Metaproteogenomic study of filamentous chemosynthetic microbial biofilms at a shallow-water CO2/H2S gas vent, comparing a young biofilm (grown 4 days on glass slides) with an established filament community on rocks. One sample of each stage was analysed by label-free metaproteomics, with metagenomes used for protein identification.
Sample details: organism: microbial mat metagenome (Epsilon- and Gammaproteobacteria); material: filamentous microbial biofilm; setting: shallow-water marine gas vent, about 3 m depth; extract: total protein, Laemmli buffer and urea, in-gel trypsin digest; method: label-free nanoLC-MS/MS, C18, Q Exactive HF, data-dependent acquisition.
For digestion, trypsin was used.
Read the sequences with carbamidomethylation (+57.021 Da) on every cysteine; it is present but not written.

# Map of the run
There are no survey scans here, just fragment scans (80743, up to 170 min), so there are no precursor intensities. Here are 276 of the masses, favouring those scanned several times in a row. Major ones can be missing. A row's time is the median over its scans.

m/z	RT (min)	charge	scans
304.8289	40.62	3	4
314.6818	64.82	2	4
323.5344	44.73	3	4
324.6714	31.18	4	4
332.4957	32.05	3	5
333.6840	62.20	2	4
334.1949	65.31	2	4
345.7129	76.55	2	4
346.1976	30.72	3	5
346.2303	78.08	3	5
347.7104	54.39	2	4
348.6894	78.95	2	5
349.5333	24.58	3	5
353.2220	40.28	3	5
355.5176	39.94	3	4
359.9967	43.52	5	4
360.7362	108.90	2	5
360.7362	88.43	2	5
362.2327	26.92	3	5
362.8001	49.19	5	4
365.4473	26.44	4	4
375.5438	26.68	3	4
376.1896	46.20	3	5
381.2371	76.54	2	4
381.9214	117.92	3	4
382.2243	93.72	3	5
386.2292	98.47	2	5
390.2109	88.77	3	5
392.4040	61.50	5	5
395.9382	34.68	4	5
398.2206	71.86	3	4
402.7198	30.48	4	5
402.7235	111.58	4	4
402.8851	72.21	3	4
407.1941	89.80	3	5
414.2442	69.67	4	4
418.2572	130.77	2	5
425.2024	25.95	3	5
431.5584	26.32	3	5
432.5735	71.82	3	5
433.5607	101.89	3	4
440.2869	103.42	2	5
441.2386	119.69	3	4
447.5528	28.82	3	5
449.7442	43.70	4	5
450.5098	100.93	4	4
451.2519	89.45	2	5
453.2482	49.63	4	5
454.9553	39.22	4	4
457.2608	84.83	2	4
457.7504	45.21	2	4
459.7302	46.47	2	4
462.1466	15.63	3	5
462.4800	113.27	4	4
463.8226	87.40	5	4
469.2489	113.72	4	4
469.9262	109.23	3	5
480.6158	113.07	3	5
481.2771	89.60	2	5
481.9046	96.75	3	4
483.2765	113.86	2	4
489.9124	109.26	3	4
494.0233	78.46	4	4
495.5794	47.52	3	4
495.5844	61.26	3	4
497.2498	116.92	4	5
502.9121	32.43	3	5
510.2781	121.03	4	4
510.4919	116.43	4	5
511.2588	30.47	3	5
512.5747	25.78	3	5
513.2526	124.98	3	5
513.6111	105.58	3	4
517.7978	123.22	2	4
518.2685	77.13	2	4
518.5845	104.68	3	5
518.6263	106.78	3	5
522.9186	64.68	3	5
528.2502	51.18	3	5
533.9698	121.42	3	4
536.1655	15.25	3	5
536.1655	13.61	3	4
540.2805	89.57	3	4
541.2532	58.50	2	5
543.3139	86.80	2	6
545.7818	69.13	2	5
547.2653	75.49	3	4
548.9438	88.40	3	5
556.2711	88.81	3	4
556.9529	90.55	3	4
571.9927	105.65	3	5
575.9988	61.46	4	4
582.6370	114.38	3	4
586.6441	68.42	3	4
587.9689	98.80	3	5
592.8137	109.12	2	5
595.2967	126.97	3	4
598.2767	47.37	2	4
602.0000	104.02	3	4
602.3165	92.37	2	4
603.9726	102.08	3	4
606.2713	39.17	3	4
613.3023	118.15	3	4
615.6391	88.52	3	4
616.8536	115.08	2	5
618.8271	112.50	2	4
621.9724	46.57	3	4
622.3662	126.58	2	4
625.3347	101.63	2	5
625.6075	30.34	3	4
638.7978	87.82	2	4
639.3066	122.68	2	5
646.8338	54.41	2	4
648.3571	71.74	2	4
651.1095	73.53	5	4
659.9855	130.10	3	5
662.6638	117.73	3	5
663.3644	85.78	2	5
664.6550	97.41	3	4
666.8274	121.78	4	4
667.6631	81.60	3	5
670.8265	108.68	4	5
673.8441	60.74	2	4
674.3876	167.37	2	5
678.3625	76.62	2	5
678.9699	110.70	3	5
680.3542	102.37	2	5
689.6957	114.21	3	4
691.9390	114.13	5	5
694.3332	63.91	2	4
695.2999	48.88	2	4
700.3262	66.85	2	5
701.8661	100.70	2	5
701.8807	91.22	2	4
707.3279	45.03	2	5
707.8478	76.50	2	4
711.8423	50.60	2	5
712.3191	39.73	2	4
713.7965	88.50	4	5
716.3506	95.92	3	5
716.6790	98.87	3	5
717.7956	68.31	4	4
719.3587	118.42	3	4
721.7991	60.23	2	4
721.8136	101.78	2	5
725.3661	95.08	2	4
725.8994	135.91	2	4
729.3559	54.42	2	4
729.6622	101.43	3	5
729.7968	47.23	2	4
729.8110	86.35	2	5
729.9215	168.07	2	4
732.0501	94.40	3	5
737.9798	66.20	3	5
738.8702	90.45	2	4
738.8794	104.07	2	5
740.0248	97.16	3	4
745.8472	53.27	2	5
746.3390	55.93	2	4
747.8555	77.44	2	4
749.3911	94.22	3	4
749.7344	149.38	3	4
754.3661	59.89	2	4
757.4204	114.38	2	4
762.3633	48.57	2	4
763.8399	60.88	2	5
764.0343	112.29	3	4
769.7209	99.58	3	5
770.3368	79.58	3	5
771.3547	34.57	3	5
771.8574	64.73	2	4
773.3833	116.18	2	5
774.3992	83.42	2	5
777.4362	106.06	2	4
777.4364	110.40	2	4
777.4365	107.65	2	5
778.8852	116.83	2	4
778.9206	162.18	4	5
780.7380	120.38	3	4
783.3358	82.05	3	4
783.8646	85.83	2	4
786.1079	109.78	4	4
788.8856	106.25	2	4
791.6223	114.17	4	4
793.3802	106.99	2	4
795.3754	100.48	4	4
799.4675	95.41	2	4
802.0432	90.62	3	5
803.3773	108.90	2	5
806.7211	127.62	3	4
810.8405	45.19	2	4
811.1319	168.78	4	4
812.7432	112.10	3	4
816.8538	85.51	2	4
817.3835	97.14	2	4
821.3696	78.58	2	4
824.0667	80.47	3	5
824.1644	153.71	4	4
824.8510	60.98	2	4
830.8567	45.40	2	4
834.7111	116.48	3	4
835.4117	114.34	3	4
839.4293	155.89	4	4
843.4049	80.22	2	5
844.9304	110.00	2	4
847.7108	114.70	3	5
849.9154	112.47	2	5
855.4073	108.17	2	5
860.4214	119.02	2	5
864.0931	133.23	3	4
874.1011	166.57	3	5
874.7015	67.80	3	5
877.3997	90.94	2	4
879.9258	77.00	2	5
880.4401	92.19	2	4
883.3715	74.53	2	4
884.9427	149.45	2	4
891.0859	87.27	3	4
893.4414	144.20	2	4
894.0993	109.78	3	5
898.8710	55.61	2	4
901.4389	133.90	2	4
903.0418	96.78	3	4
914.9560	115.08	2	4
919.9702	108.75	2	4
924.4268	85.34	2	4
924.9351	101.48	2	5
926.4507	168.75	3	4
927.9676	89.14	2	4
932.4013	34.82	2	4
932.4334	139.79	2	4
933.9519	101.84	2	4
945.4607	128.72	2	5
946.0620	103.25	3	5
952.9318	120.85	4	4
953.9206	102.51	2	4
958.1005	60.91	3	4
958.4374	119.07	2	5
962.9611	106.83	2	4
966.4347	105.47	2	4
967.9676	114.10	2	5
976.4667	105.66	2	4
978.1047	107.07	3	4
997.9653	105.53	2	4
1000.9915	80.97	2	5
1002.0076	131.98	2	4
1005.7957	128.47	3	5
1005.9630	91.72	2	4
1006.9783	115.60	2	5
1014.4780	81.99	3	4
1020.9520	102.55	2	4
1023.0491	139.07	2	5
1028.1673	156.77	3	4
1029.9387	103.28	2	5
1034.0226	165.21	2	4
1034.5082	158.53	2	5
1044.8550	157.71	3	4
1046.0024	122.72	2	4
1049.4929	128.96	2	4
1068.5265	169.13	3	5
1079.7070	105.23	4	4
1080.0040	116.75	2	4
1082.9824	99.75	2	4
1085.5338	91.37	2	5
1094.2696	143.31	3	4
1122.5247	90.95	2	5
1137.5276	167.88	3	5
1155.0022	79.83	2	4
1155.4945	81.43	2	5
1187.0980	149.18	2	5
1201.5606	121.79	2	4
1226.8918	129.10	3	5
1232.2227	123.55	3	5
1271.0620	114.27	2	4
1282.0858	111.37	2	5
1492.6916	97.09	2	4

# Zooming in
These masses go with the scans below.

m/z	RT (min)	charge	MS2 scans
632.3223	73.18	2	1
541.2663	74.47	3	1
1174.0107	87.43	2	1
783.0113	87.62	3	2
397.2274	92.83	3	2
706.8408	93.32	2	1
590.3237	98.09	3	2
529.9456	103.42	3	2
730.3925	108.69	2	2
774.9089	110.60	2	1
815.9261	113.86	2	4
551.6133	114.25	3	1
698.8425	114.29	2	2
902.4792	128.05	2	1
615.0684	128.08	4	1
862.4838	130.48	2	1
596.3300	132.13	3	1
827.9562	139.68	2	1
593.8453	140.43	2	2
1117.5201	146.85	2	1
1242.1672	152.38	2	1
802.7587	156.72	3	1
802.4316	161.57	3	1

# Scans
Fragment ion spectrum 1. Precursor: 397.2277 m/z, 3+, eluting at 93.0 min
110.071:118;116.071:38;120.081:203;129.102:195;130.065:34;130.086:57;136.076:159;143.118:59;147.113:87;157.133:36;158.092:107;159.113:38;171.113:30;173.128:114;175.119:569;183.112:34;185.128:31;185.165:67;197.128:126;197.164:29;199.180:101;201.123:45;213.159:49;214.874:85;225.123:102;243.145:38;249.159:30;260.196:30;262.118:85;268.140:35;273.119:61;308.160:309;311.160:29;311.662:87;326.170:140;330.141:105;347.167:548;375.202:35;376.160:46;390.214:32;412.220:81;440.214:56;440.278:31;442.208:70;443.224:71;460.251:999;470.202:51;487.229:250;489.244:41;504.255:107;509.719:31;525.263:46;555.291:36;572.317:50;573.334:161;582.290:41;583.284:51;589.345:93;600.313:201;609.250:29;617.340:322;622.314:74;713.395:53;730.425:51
Sequences that fit:
- KNFNLLIGDR [0.99]
Fragment ions: 460.251 = y4 | 175.119 = y1 | 347.167 = y3 | 617.340 = b5 | 487.229 = b4-NH3 | 120.081 = imm. F | 600.313 = b5-NH3 | 573.334 = y5 | 158.092 = y1-NH3 | 504.255 = b4 | 330.141 = y3-NH3 | 589.345 = a5 | 262.118 = internal-NF | 443.224 = y4-NH3 | 273.119 = y2-NH3 | 143.118 = internal-IG-CO | 713.395 = b6-NH3 | 730.425 = b6 | 376.160 = internal-NFN | 489.244 = internal-NFNL | 243.145 = b2 | 375.202 = internal-FNL | 390.214 = b3 | 171.113 = internal-IG

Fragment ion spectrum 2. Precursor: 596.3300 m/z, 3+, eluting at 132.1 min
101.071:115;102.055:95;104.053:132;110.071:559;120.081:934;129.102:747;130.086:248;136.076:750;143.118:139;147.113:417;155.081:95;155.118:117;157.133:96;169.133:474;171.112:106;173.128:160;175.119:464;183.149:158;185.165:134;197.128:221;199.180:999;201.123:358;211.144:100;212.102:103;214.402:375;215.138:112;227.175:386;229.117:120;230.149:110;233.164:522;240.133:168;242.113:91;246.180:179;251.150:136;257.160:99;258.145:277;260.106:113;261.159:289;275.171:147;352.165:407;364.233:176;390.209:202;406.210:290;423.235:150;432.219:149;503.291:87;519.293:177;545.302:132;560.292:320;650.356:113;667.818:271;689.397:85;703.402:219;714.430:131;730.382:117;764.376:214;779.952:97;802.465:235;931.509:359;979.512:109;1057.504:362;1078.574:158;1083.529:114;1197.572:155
Sequences that fit:
- IILIHNGYVNMIMQK [0.99]
Fragment ions: 199.180 = a2 | 136.076 = imm. Y | 129.102 = y1-H2O | 110.071 = imm. H | 147.113 = y1 | 227.175 = b2 | 406.210 = y3 | 258.145 = y2-NH3 | 667.818 = y11 2+ | 130.086 = y1-NH3 | 764.376 = y6 | 519.293 = y4 | 364.233 = internal-LIH | 1197.572 = y10 | 275.171 = y2 | 104.053 = imm. M | 101.071 = imm. Q | 1083.529 = y9 | 257.160 = y2-H2O | 503.291 = b9-H2O 2+

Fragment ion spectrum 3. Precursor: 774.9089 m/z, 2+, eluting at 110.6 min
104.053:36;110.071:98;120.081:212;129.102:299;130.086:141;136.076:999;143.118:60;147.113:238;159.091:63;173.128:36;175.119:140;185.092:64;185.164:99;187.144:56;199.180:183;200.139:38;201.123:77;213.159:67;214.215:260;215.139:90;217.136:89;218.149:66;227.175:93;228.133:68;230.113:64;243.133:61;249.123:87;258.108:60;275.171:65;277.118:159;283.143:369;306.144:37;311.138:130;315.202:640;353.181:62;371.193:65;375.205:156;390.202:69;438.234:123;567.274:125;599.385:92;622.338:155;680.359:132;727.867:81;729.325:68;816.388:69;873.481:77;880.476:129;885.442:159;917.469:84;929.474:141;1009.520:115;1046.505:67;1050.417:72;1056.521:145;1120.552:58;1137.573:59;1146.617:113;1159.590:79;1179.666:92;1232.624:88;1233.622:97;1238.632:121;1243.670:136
Sequences that fit:
- AAYPSSVLM(+15.99)NAIPAK [0.40]
- AAYPSSVLM(+15.99)NALPAK [0.40]
- AAYPSSVIM(+15.99)NAIPAK [0.10]
Fragment ions (top candidate): 136.076 = imm. Y | 315.202 = y3 | 129.102 = y1-H2O | 147.113 = y1 | 622.338 = y12 2+ | 130.086 = y1-NH3 | 1243.670 = y12 | 1146.617 = y11 | 1179.666 = y12-CH4SO | 201.123 = y2-NH3 | 873.481 = y8 | 218.149 = y2 | 371.193 = internal-PSSV | 200.139 = y2-H2O | 306.144 = b3 | 104.053 = imm. M

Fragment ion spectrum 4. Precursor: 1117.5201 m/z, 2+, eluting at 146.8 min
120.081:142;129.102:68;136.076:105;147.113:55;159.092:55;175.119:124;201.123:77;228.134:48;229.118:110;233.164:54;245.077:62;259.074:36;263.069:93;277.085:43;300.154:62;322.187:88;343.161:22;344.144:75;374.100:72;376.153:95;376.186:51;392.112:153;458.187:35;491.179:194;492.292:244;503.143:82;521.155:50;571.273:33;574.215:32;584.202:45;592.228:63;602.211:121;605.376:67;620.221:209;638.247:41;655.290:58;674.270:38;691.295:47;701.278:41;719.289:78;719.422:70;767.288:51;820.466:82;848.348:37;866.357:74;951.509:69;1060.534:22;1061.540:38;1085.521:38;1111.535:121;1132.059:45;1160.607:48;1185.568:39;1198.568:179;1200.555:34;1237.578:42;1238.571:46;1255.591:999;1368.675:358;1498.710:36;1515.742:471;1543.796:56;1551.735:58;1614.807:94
Sequences that fit:
- VEM(+15.99)DEVFIGSCMTNIGLFR [0.99]
Fragment ions: 1255.591 = y11 | 1515.742 = y13 | 1368.675 = y12 | 492.292 = y4 | 620.221 = b5 | 491.179 = b4 | 1198.568 = y10 | 392.112 = internal-EM(+15.99)D | 120.081 = imm. F | 175.119 = y1 | 1111.535 = y9 | 602.211 = b5-H2O | 229.118 = b2 | 376.153 = b3 | 1614.807 = y14 | 263.069 = internal-M(+15.99)D | 322.187 = y2 | 820.466 = y7 | 719.289 = b6 | 201.123 = a2 | 344.144 = internal-DEV | 866.357 = b7 | 374.100 = internal-EM(+15.99)D-H2O | 719.422 = y6 | 951.509 = y8 | 605.376 = y5 | 592.228 = a5 | 245.077 = internal-DE | 655.290 = b6-CH4SO | 376.186 = internal-EVF | 521.155 = internal-EM(+15.99)DE | 228.134 = internal-NI | 691.295 = a6 | 1238.571 = y11-NH3 | 277.085 = internal-EM(+15.99) | 1237.578 = y11-H2O | 701.278 = b6-H2O | 1085.521 = precursor-CH4SO 2+ | 848.348 = b7-H2O | 1498.710 = y13-NH3 | 259.074 = internal-EM(+15.99)-H2O

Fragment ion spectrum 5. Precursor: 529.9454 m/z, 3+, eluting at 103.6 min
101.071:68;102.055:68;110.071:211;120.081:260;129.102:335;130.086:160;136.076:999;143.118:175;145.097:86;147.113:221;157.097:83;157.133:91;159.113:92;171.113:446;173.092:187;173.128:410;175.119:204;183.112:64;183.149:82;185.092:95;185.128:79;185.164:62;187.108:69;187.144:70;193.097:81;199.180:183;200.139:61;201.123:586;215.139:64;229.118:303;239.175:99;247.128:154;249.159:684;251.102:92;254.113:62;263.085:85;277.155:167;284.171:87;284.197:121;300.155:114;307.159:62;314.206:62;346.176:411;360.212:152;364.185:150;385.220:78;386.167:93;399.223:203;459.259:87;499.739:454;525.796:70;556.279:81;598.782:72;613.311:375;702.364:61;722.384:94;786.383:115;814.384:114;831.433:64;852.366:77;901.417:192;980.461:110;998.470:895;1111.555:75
Sequences that fit:
- IYSIIPSSNPMTHK [0.99]
Fragment ions: 136.076 = imm. Y | 998.470 = y9 | 249.159 = a2 | 201.123 = internal-SI | 499.739 = y9 2+ | 346.176 = b3-H2O | 173.128 = internal-SI-CO | 613.311 = y5 | 129.102 = y1-H2O | 147.113 = y1 | 110.071 = imm. H | 901.417 = y8 | 277.155 = b2 | 130.086 = y1-NH3 | 364.185 = b3 | 814.384 = y7 | 980.461 = y9-H2O | 185.092 = internal-PS | 386.167 = internal-PSSN | 251.102 = internal-YS | 284.171 = y2 | 459.259 = b4-H2O | 157.097 = internal-PS-CO | 556.279 = y10 2+ | 385.220 = y3 | 1111.555 = y10 | 183.112 = internal-SI-H2O | 314.206 = internal-SII | 307.159 = y5 2+

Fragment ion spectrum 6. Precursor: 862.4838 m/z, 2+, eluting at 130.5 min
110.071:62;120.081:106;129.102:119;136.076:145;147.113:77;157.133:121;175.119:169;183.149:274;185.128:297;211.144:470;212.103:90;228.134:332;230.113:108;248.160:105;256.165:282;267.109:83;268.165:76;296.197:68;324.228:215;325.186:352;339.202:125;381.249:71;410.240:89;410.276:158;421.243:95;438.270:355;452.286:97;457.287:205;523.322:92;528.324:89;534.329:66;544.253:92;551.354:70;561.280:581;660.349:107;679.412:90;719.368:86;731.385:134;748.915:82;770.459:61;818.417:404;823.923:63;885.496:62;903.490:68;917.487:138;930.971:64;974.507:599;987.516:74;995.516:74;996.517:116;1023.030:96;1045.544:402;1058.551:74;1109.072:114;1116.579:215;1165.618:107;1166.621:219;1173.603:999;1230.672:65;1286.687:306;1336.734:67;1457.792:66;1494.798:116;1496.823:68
Sequences that fit:
- INPLIGAAGVSAVPM(+15.99)AAR [0.80]
- INPLIGAAGVSAVPMSAR [0.10]
Fragment ions (top candidate): 1173.603 = y13 | 974.507 = y10 | 561.280 = y5 | 211.144 = internal-PL | 818.417 = y8 | 1045.544 = y11 | 438.270 = b4 | 325.186 = b3 | 228.134 = b2 | 1286.687 = y14 | 183.149 = internal-PL-CO | 1116.579 = y12 | 324.228 = internal-PLI | 175.119 = y1 | 410.276 = a4 | 917.487 = y9 | 731.385 = y7 | 660.349 = y6 | 452.286 = internal-PLIGA | 421.243 = b4-NH3 | 544.253 = y5-NH3 | 523.322 = internal-PLIGAA | 679.412 = b7 | 212.103 = internal-NP | 748.915 = y16 2+ | 268.165 = internal-AVP | 381.249 = internal-PLIG | 551.354 = b5 | 1496.823 = y16 | 534.329 = b5-NH3

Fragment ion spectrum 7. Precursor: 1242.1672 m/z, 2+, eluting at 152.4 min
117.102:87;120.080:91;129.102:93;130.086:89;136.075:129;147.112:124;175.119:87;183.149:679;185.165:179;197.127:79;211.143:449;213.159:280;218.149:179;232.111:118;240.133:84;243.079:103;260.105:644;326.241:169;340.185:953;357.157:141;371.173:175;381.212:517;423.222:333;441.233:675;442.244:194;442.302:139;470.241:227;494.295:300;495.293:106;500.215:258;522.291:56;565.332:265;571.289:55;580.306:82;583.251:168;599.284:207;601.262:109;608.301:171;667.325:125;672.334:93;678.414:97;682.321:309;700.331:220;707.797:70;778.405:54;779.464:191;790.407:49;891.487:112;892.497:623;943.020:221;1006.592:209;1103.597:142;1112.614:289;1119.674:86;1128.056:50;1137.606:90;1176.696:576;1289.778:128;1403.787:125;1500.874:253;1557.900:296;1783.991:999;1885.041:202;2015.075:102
Sequences that fit:
- VCPIETPEGPNIGLINTLAIYAK [0.99]
Fragment ions: 1783.991 = y17 | 340.185 = internal-PIE | 183.149 = internal-PI-CO | 441.233 = internal-PIET | 260.105 = b2 | 892.497 = y17 2+ | 1176.696 = y11 | 381.212 = y3 | 211.143 = internal-PI | 682.321 = b6-H2O | 494.295 = y4 | 1557.900 = y15 | 1112.614 = y21 2+ | 565.332 = y5 | 500.215 = internal-CPIE | 1500.874 = y14 | 470.241 = b4 | 943.020 = y18 2+ | 700.331 = b6 | 1006.592 = y9 | 599.284 = b5 | 1885.041 = y18 | 442.244 = a4 | 779.464 = y7 | 218.149 = y2 | 371.173 = internal-CPI | 608.301 = internal-PEGPNI | 1103.597 = y21-H2O 2+ | 357.157 = b3 | 136.075 = imm. Y | 1289.778 = y12 | 667.325 = internal-PIETPE | 147.112 = y1 | 232.111 = a2 | 495.293 = internal-PNIGL | 678.414 = y6 | 129.102 = y1-H2O | 672.334 = a6 | 130.086 = y1-NH3 | 1119.674 = y10 | 571.289 = a5

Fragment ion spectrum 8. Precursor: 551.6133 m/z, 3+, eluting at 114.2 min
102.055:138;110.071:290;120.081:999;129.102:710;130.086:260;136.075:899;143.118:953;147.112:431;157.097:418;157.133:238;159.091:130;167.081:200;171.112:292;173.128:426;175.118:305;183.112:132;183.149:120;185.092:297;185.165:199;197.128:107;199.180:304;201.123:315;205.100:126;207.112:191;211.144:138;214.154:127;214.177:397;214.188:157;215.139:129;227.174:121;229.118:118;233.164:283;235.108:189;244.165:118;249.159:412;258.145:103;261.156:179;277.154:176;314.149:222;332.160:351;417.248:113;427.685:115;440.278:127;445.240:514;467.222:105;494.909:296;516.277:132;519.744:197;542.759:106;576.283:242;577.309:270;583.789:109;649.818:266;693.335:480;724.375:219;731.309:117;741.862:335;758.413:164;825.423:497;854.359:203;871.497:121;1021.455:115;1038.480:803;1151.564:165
Sequences that fit:
- AVPSFIGGSADLAPSNK with a sodium ion in place of a proton (+21.982 Da); the site is not settled [0.90]
Fragment ions: 120.081 = imm. F | 143.118 = a2 | 1038.480 = y11 | 129.102 = y1-H2O | 445.240 = y4 | 693.335 = y14 2+ | 147.112 = y1 | 332.160 = internal-PSF | 741.862 = y15 2+ | 494.909 = y15 3+ | 171.112 = b2 | 649.818 = y13 2+ | 130.086 = y1-NH3 | 576.283 = y12 2+ | 314.149 = internal-PSF-H2O | 519.744 = y11 2+ | 261.156 = y2 | 1151.564 = y12 | 516.277 = y5 | 1021.455 = y11-NH3

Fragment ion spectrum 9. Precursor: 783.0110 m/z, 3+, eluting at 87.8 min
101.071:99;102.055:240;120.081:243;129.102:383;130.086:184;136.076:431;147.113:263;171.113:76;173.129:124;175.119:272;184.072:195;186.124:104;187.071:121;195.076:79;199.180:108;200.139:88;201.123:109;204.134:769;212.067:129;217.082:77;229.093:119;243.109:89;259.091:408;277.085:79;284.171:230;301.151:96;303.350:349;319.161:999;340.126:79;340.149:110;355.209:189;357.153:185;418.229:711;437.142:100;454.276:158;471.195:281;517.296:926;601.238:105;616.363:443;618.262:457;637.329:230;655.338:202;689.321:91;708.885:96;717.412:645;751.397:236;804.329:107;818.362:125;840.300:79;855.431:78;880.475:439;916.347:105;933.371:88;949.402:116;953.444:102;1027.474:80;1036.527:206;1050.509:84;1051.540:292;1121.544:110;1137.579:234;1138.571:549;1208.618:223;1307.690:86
Sequences that fit:
- NNQNCGEEEMSGNYTVVVDGK with an M+3 precursor [0.90]
Fragment ions: 319.161 = y3 | 517.296 = y5 | 204.134 = y2 | 418.229 = y4 | 717.412 = y7 | 1138.571 = y11 | 616.363 = y6 | 880.475 = y8 | 136.076 = imm. Y | 259.091 = internal-EE | 129.102 = y1-H2O | 1051.540 = y10 | 471.195 = b4 | 147.113 = y1 | 102.055 = imm. E | 357.153 = b3 | 130.086 = y1-NH3 | 212.067 = b2-NH3 | 173.129 = internal-TV-CO | 187.071 = internal-GE | 229.093 = b2 | 1121.544 = y11-NH3 | 201.123 = internal-TV | 186.124 = y2-H2O | 101.071 = imm. Q | 301.151 = y3-H2O | 243.109 = internal-NQ | 340.126 = b3-NH3

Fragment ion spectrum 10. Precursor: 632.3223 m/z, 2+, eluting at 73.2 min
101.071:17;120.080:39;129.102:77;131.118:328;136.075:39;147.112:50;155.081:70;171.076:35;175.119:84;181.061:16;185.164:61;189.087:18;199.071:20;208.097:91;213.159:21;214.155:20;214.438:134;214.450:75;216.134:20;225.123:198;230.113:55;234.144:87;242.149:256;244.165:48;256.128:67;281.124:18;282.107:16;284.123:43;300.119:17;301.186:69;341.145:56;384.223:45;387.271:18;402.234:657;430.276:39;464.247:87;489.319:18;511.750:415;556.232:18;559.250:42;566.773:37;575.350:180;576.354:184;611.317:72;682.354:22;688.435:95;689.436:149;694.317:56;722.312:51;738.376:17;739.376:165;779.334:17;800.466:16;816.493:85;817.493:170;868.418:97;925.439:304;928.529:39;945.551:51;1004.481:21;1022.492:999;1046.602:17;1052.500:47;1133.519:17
Sequences that fit:
- IQPGEGAFYGPK [0.50]
- LQPGEGAFYGPK [0.50]
Fragment ions (top candidate): 1022.492 = y10 | 511.750 = y10 2+ | 925.439 = y9 | 242.149 = b2 | 225.123 = b2-NH3 | 739.376 = y7 | 868.418 = y8 | 464.247 = y4 | 129.102 = y1-H2O | 611.317 = y5 | 155.081 = internal-PG | 301.186 = y3 | 341.145 = internal-PGEG | 147.112 = y1 | 244.165 = y2 | 284.123 = internal-PGE | 559.250 = internal-PGEGAF | 136.075 = imm. Y | 120.080 = imm. F | 566.773 = y11-H2O 2+ | 682.354 = y6 | 1004.481 = y10-H2O | 214.155 = a2 | 101.071 = imm. Q | 1133.519 = y11-NH3

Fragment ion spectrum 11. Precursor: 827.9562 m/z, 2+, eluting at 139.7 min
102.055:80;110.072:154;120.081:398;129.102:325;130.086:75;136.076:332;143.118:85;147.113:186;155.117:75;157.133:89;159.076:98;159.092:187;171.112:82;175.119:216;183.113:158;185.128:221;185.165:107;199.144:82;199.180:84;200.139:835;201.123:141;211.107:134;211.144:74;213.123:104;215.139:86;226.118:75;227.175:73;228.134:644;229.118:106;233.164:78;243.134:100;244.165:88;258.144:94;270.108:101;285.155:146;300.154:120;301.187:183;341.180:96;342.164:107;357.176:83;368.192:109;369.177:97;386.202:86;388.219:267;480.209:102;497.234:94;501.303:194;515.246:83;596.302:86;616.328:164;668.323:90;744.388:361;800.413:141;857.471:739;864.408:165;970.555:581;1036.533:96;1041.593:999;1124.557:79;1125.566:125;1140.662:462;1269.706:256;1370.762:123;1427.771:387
Sequences that fit:
- NLGTEVAILQDISGPK [0.99]
Fragment ions: 1041.593 = y10 | 200.139 = a2 | 857.471 = y8 | 228.134 = b2 | 970.555 = y9 | 1140.662 = y11 | 1427.771 = y14 | 744.388 = y7 | 129.102 = y1-H2O | 388.219 = y4 | 1269.706 = y12 | 185.128 = internal-AI | 501.303 = y5 | 147.113 = y1 | 301.187 = y3 | 616.328 = y6 | 183.113 = internal-IS-H2O | 285.155 = b3 | 201.123 = internal-IS | 211.107 = b2-NH3 | 1370.762 = y13 | 300.154 = internal-EVA | 368.192 = b4-H2O | 229.118 = internal-EV | 159.076 = internal-GT | 369.177 = b4-NH3 | 258.144 = internal-ISG | 497.234 = b5-H2O | 668.323 = b7-NH3 | 157.133 = internal-AI-CO | 244.165 = y2 | 596.302 = b6-H2O | 386.202 = b4 | 143.118 = internal-LG-CO | 199.180 = internal-IL-CO | 515.246 = b5 | 357.176 = internal-LQD | 171.112 = internal-LG | 102.055 = imm. E | 130.086 = y1-NH3 | 227.175 = internal-IL

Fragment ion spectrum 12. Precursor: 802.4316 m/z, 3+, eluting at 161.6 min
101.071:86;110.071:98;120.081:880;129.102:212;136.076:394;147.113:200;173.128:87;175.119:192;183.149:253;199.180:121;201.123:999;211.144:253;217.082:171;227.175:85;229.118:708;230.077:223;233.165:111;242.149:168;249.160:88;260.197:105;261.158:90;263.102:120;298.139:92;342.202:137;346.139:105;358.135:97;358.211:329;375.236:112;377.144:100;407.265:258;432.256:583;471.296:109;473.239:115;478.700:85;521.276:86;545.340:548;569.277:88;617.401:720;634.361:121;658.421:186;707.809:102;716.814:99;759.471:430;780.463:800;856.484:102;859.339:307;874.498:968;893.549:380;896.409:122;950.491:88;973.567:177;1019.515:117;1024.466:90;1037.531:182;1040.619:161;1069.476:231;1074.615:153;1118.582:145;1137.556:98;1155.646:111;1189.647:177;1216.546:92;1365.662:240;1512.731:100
Sequences that fit:
- DLLQETHLSVNDFIYPLFIK [0.99]
Fragment ions: 201.123 = a2 | 120.081 = imm. F | 780.463 = y6 | 617.401 = y5 | 229.118 = b2 | 136.076 = imm. Y | 893.549 = y7 | 358.211 = internal-PLF | 407.265 = y3 | 183.149 = internal-PL-CO | 211.144 = internal-PL | 1365.662 = b12 | 230.077 = internal-ND | 129.102 = y1-H2O | 147.113 = y1 | 1037.531 = b9 | 242.149 = internal-LQ | 1040.619 = y8 | 1118.582 = b10-H2O | 342.202 = b3 | 199.180 = internal-LL-CO | 263.102 = internal-DF | 1019.515 = b9-H2O | 233.165 = internal-FI-CO | 1155.646 = y9 | 471.296 = internal-PLFI | 260.197 = y2 | 377.144 = internal-NDF | 1512.731 = b13 | 110.071 = imm. H | 261.158 = internal-FI | 950.491 = b8 | 101.071 = imm. Q | 521.276 = internal-FIYP | 227.175 = internal-LL

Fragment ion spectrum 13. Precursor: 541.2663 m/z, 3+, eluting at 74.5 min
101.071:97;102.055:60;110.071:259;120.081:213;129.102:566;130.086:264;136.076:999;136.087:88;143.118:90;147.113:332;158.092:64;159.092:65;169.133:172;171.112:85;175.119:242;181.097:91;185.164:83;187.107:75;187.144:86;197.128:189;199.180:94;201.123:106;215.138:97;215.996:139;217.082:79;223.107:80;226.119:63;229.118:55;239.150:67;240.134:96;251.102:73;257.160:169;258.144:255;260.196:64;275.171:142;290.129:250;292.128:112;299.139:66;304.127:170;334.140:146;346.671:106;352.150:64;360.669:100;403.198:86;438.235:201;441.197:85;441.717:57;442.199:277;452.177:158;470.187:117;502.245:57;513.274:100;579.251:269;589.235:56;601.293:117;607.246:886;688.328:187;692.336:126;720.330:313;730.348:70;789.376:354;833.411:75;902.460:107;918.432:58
Sequences that fit:
- (-17.03)-QDKDHLLTSYYQK [0.98]
Fragment ions: 136.076 = imm. Y | 607.246 = b5 | 129.102 = y1-H2O | 789.376 = y6 | 147.113 = y1 | 720.330 = b6 | 579.251 = a5 | 130.086 = y1-NH3 | 110.071 = imm. H | 258.144 = y2-NH3 | 438.235 = y3 | 197.128 = internal-LT-H2O | 688.328 = y5 | 304.127 = b5 2+ | 257.160 = y2-H2O | 452.177 = b4-H2O | 334.140 = internal-TSY-H2O | 275.171 = y2 | 692.336 = a6 | 601.293 = y4 | 470.187 = b4 | 292.128 = internal-YQ | 902.460 = y7 | 360.669 = b6 2+ | 215.138 = internal-LT | 101.071 = imm. Q | 187.144 = internal-LT-CO | 223.107 = internal-SY-CO | 833.411 = b7 | 251.102 = internal-SY | 352.150 = internal-TSY | 502.245 = b9-H2O 2+ | 589.235 = b5-H2O

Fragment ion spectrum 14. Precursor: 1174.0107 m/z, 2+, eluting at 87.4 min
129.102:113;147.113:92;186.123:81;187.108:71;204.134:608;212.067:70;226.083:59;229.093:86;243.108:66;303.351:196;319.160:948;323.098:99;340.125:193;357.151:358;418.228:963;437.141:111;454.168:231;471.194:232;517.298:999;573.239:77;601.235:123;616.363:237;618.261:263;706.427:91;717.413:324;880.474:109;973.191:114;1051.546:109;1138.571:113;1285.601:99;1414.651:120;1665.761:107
Sequences that fit:
- NNQNCGEEEMSGNYTVVVDGK with an M+3 precursor [0.90]
Fragment ions: 517.298 = y5 | 418.228 = y4 | 319.160 = y3 | 204.134 = y2 | 357.151 = b3 | 717.413 = y7 | 616.363 = y6 | 471.194 = b4 | 454.168 = b4-NH3 | 340.125 = b3-NH3 | 129.102 = y1-H2O | 1138.571 = y11 | 1051.546 = y10 | 880.474 = y8 | 147.113 = y1 | 229.093 = b2 | 186.123 = y2-H2O | 187.108 = y2-NH3 | 212.067 = b2-NH3 | 243.108 = internal-NQ

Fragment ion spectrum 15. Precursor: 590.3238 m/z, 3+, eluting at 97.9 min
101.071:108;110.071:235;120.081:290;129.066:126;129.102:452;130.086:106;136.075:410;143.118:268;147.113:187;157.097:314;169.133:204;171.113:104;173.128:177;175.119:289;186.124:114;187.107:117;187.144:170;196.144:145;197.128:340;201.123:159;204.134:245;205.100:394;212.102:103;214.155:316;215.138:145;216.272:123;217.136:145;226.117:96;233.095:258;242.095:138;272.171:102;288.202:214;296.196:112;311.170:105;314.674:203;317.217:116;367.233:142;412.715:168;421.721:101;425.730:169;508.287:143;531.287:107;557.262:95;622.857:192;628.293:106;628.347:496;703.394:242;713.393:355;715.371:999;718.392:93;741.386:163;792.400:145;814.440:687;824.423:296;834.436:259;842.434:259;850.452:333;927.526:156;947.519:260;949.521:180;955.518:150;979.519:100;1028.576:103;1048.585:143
Sequences that fit:
- AGNKGEAITLVSPNELR [0.99]
Fragment ions: 715.371 = y6 | 814.440 = y7 | 713.393 = a8 | 824.423 = b9-H2O | 175.119 = y1 | 842.434 = b9 | 288.202 = y2 | 314.674 = y5 2+ | 412.715 = b9-H2O 2+ | 741.386 = b8 | 927.526 = y8 | 955.518 = b10 | 129.066 = b2 | 101.071 = a2 | 531.287 = y4 | 1028.576 = y9 | 421.721 = b9 2+ | 557.262 = b6

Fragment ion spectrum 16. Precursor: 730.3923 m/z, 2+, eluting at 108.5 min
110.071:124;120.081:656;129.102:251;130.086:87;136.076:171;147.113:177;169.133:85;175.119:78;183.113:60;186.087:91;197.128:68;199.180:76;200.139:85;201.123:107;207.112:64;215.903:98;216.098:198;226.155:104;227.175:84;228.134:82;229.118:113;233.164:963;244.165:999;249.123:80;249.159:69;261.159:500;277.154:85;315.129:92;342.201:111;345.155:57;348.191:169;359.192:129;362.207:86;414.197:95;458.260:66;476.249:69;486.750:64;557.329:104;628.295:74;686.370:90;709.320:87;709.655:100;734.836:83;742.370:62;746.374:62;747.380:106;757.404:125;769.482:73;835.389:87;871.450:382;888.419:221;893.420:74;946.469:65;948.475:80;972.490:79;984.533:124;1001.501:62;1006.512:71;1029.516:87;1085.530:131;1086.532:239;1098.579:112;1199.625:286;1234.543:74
Sequences that fit:
- IFTNINAEVVDPK [0.99]
Fragment ions: 244.165 = y2 | 233.164 = a2 | 120.081 = imm. F | 261.159 = b2 | 871.450 = y8 | 1199.625 = y11 | 129.102 = y1-H2O | 216.098 = internal-TN | 147.113 = y1 | 359.192 = y3 | 757.404 = y7 | 984.533 = y9 | 229.118 = internal-EV | 1098.579 = y10 | 201.123 = internal-EV-CO | 557.329 = y5 | 226.155 = y2-H2O | 414.197 = internal-NAEV | 315.129 = internal-NAE | 186.087 = internal-NA | 686.370 = y6 | 130.086 = y1-NH3 | 362.207 = b3 | 200.139 = internal-NI-CO | 228.134 = internal-NI | 249.123 = internal-FT | 476.249 = b4 | 458.260 = y4

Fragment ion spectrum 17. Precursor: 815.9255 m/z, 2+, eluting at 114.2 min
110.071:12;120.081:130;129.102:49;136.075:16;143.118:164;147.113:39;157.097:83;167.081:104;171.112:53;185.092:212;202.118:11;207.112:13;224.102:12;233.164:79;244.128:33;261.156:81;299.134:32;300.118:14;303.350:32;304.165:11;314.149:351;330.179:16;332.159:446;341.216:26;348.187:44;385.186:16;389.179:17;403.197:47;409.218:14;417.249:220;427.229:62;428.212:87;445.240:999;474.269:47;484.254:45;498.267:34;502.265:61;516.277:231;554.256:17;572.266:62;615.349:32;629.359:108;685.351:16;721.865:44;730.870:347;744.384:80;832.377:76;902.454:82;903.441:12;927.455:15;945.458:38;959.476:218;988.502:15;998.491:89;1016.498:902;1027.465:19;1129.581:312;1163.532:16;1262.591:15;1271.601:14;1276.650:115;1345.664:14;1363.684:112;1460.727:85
Compared with scan 8, the neutral mass is about 21.98 Da lighter. The peaks in common include scan 8's b2, y1, y2, y4 and y5. Moved by the same mass, divided by the ion's charge: that scan's y11 to 1016.498, y12 to 1129.581, y15 2+ to 730.870.
Sequences that fit:
- AVPSFIGGSADLAPSNK [0.90]
- GIPSFLGGSADLAPSNK [0.10]
Fragment ions (top candidate): 445.240 = y4 | 1016.498 = y11 | 332.159 = internal-PSF | 314.149 = internal-PSF-H2O | 730.870 = y15 2+ | 1129.581 = y12 | 516.277 = y5 | 959.476 = y10 | 185.092 = internal-PS | 143.118 = a2 | 120.081 = imm. F | 1276.650 = y13 | 1363.684 = y14 | 629.359 = y6 | 167.081 = internal-PS-H2O | 998.491 = y11-H2O | 428.212 = y4-NH3 | 1460.727 = y15 | 157.097 = internal-PS-CO | 902.454 = y9 | 261.156 = y2 | 744.384 = y7 | 427.229 = y4-H2O | 502.265 = b5 | 171.112 = b2 | 129.102 = y1-H2O | 474.269 = a5 | 484.254 = b5-H2O | 348.187 = y3 | 721.865 = y15-H2O 2+ | 147.113 = y1 | 498.267 = y5-H2O | 244.128 = y2-NH3 | 299.134 = internal-PSN | 615.349 = b6 | 330.179 = y3-H2O | 1345.664 = y14-H2O

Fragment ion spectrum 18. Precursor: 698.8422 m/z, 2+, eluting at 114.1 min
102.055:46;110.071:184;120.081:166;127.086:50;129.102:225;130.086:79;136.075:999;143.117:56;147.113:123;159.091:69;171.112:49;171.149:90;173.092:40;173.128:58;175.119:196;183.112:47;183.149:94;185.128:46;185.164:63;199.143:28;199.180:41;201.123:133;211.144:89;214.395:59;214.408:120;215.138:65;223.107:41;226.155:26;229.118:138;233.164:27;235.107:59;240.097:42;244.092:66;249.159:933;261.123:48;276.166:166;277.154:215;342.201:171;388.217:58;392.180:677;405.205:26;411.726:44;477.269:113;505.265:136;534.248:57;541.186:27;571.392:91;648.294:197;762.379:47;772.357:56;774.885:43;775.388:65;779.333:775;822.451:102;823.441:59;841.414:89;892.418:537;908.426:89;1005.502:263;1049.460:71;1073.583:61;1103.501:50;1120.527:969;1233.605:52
Sequences that fit: unknown

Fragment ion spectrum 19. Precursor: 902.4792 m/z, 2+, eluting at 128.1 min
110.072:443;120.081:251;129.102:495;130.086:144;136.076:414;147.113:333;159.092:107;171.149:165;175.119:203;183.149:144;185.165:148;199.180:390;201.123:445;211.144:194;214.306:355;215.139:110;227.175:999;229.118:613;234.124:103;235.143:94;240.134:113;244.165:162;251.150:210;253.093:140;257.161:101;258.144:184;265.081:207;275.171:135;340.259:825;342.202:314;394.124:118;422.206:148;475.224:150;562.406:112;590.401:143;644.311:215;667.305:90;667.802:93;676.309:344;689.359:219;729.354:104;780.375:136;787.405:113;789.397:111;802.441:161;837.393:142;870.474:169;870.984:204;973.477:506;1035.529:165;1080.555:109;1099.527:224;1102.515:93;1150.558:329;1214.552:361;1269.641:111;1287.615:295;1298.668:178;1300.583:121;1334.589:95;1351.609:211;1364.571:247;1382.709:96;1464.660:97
Relative to scan 2, the neutral mass is about 16.98 Da heavier. Recurring here: that scan's b2, y1 and y2. Moved by the same mass, divided by the ion's charge: scan 2's y10 to 1214.552, y11 2+ to 676.309.
Sequences that fit:
- IILIHN(+0.98)GYVNMIM(+15.99)QK [0.95]
Fragment ions: 227.175 = b2 | 340.259 = b3 | 129.102 = y1-H2O | 110.072 = imm. H | 136.076 = imm. Y | 199.180 = a2 | 1214.552 = y10 | 676.309 = y11 2+ | 147.113 = y1 | 1150.558 = y10-CH4SO | 1287.615 = y11-CH4SO | 1099.527 = y9 | 644.311 = y11-CH4SO 2+ | 1351.609 = y11 | 258.144 = y2-NH3 | 870.474 = precursor-CH4SO 2+ | 1035.529 = y9-CH4SO | 422.206 = y3 | 130.086 = y1-NH3 | 590.401 = b5 | 780.375 = y6 | 275.171 = y2 | 562.406 = a5 | 789.397 = y13 2+ | 257.161 = y2-H2O | 1334.589 = y11-NH3 | 667.802 = y11-NH3 2+

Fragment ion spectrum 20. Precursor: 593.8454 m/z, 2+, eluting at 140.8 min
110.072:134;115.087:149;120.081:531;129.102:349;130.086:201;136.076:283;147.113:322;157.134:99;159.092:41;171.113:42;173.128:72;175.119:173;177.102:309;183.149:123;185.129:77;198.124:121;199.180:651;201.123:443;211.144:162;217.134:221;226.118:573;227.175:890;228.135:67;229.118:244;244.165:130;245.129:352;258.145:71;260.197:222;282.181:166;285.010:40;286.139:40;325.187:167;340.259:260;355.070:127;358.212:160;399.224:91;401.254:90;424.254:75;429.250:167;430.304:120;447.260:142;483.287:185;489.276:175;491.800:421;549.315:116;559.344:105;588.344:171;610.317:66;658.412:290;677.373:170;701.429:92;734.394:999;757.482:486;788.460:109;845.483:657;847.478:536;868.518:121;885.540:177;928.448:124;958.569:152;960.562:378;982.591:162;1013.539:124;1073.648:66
Sequences that fit:
- DLIGSIVSGGLR [0.99]
Fragment ions: 845.483 = y9 | 201.123 = a2 | 229.118 = b2 | 489.276 = y5 | 175.119 = y1 | 588.344 = y6 | 958.569 = y10 | 788.460 = y8 | 701.429 = y7 | 399.224 = b4

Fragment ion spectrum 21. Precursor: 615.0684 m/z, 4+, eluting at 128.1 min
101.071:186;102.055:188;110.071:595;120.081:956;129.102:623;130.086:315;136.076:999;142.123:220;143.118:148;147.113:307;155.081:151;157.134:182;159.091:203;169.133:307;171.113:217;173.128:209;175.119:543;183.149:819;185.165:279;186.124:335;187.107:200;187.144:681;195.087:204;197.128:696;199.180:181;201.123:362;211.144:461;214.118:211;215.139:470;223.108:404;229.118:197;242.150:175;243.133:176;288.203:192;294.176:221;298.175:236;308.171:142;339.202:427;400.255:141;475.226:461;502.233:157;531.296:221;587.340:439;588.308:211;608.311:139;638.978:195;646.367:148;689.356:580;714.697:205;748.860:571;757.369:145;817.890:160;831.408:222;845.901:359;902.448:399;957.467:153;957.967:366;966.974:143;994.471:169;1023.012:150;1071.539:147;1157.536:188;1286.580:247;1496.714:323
Sequences that fit:
- ITTPLQIGHPLEYYEDHFRK [0.99]
Fragment ions: 136.076 = imm. Y | 120.081 = imm. F | 183.149 = internal-PL-CO | 197.128 = b2-H2O | 187.144 = a2 | 129.102 = y1-H2O | 110.071 = imm. H | 748.860 = y11 2+ | 215.139 = b2 | 211.144 = internal-PL | 587.340 = y4 | 339.202 = internal-PLQ | 902.448 = y14 2+ | 957.967 = y15-NH3 2+ | 845.901 = y13 2+ | 1496.714 = y11 | 130.086 = y1-NH3 | 147.113 = y1 | 1286.580 = y9 | 298.175 = b3-H2O | 831.408 = y6 | 294.176 = y4 2+ | 171.113 = internal-IG | 714.697 = y17 3+ | 195.087 = internal-GH | 102.055 = imm. E | 1157.536 = y8 | 101.071 = imm. Q | 243.133 = internal-LE | 242.150 = internal-LQ | 994.471 = y7 | 957.467 = y15-H2O 2+ | 1023.012 = y16 2+ | 143.118 = internal-IG-CO | 646.367 = internal-PLQIGH | 1071.539 = y17 2+ | 308.171 = internal-IGH

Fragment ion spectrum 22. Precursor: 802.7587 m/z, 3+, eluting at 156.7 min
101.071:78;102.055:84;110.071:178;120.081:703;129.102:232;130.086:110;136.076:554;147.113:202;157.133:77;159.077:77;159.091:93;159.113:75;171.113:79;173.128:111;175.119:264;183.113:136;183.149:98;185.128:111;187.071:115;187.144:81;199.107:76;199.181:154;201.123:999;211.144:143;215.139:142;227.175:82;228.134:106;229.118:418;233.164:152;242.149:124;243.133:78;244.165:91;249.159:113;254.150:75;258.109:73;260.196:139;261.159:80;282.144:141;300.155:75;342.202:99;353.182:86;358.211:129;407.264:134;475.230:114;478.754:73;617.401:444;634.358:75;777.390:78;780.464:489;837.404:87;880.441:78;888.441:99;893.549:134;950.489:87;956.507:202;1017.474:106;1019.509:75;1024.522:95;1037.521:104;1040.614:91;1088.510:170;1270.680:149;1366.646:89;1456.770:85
Relative to scan 12, this peptide measures about 0.98 Da heavier. Shared peaks include that scan's b9, y1, y2, y3, y5, y6, y7 and y8. Shifted by that mass: that scan's b12 to 1366.646.
Sequences that fit:
- DLLQETHLSVN(+0.98)DFIYPLFIK [0.98]
Fragment ions: 201.123 = a2 | 120.081 = imm. F | 136.076 = imm. Y | 780.464 = y6 | 617.401 = y5 | 229.118 = b2 | 129.102 = y1-H2O | 147.113 = y1 | 110.071 = imm. H | 199.181 = internal-LL-CO | 233.164 = internal-FI-CO | 1270.680 = y10 | 211.144 = internal-PL | 260.196 = y2 | 893.549 = y7 | 407.264 = y3 | 358.211 = internal-PLF | 242.149 = internal-LQ | 130.086 = y1-NH3 | 1037.521 = b9 | 342.202 = b3 | 183.149 = internal-PL-CO | 1024.522 = y17-NH3 2+ | 1040.614 = y8 | 1366.646 = b12 | 837.404 = b7 | 950.489 = b8 | 1456.770 = y12 | 102.055 = imm. E | 227.175 = internal-LL | 261.159 = internal-FI | 101.071 = imm. Q | 1019.509 = b9-H2O | 258.109 = internal-QE

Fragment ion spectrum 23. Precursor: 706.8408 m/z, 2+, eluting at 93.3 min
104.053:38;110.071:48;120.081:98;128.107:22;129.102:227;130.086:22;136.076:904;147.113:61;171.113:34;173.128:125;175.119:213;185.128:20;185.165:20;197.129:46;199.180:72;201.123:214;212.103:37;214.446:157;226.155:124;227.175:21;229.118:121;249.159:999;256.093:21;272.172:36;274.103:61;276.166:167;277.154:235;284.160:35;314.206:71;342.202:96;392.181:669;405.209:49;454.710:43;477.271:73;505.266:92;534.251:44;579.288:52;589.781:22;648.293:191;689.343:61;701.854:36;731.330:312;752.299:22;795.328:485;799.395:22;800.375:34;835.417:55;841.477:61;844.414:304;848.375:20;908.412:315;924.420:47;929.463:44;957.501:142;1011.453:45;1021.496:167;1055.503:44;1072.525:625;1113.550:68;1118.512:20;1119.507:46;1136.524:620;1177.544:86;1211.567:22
Sequences that fit: no confident match

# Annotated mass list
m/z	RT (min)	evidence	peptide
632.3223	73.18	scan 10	IQPGEGAFYGPK (I or L uncertain)
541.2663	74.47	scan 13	(-17.03)-QDKDHLLTSYYQK
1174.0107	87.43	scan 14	NNQNCGEEEMSGNYTVVVDGK with an M+3 precursor
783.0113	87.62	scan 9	NNQNCGEEEMSGNYTVVVDGK with an M+3 precursor
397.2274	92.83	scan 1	KNFNLLIGDR
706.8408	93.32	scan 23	not assigned
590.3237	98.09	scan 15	AGNKGEAITLVSPNELR
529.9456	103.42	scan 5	IYSIIPSSNPMTHK
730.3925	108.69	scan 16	IFTNINAEVVDPK
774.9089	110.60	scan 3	AAYPSSVLM(+15.99)NAIPAK (I or L uncertain)
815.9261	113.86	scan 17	AVPSFIGGSADLAPSNK
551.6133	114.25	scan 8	AVPSFIGGSADLAPSNK and a sodium ion in place of a proton (+21.982 Da), position not fixed by the fragments
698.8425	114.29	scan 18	not assigned
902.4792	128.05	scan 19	IILIHN(+0.98)GYVNMIM(+15.99)QK
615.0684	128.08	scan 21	ITTPLQIGHPLEYYEDHFRK
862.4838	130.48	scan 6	INPLIGAAGVSAVPM(+15.99)AAR (uncertain)
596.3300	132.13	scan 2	IILIHNGYVNMIMQK
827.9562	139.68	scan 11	NLGTEVAILQDISGPK
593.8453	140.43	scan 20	DLIGSIVSGGLR
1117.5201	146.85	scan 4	VEM(+15.99)DEVFIGSCMTNIGLFR
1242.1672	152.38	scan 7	VCPIETPEGPNIGLINTLAIYAK
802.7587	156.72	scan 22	DLLQETHLSVN(+0.98)DFIYPLFIK
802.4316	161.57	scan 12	DLLQETHLSVNDFIYPLFIK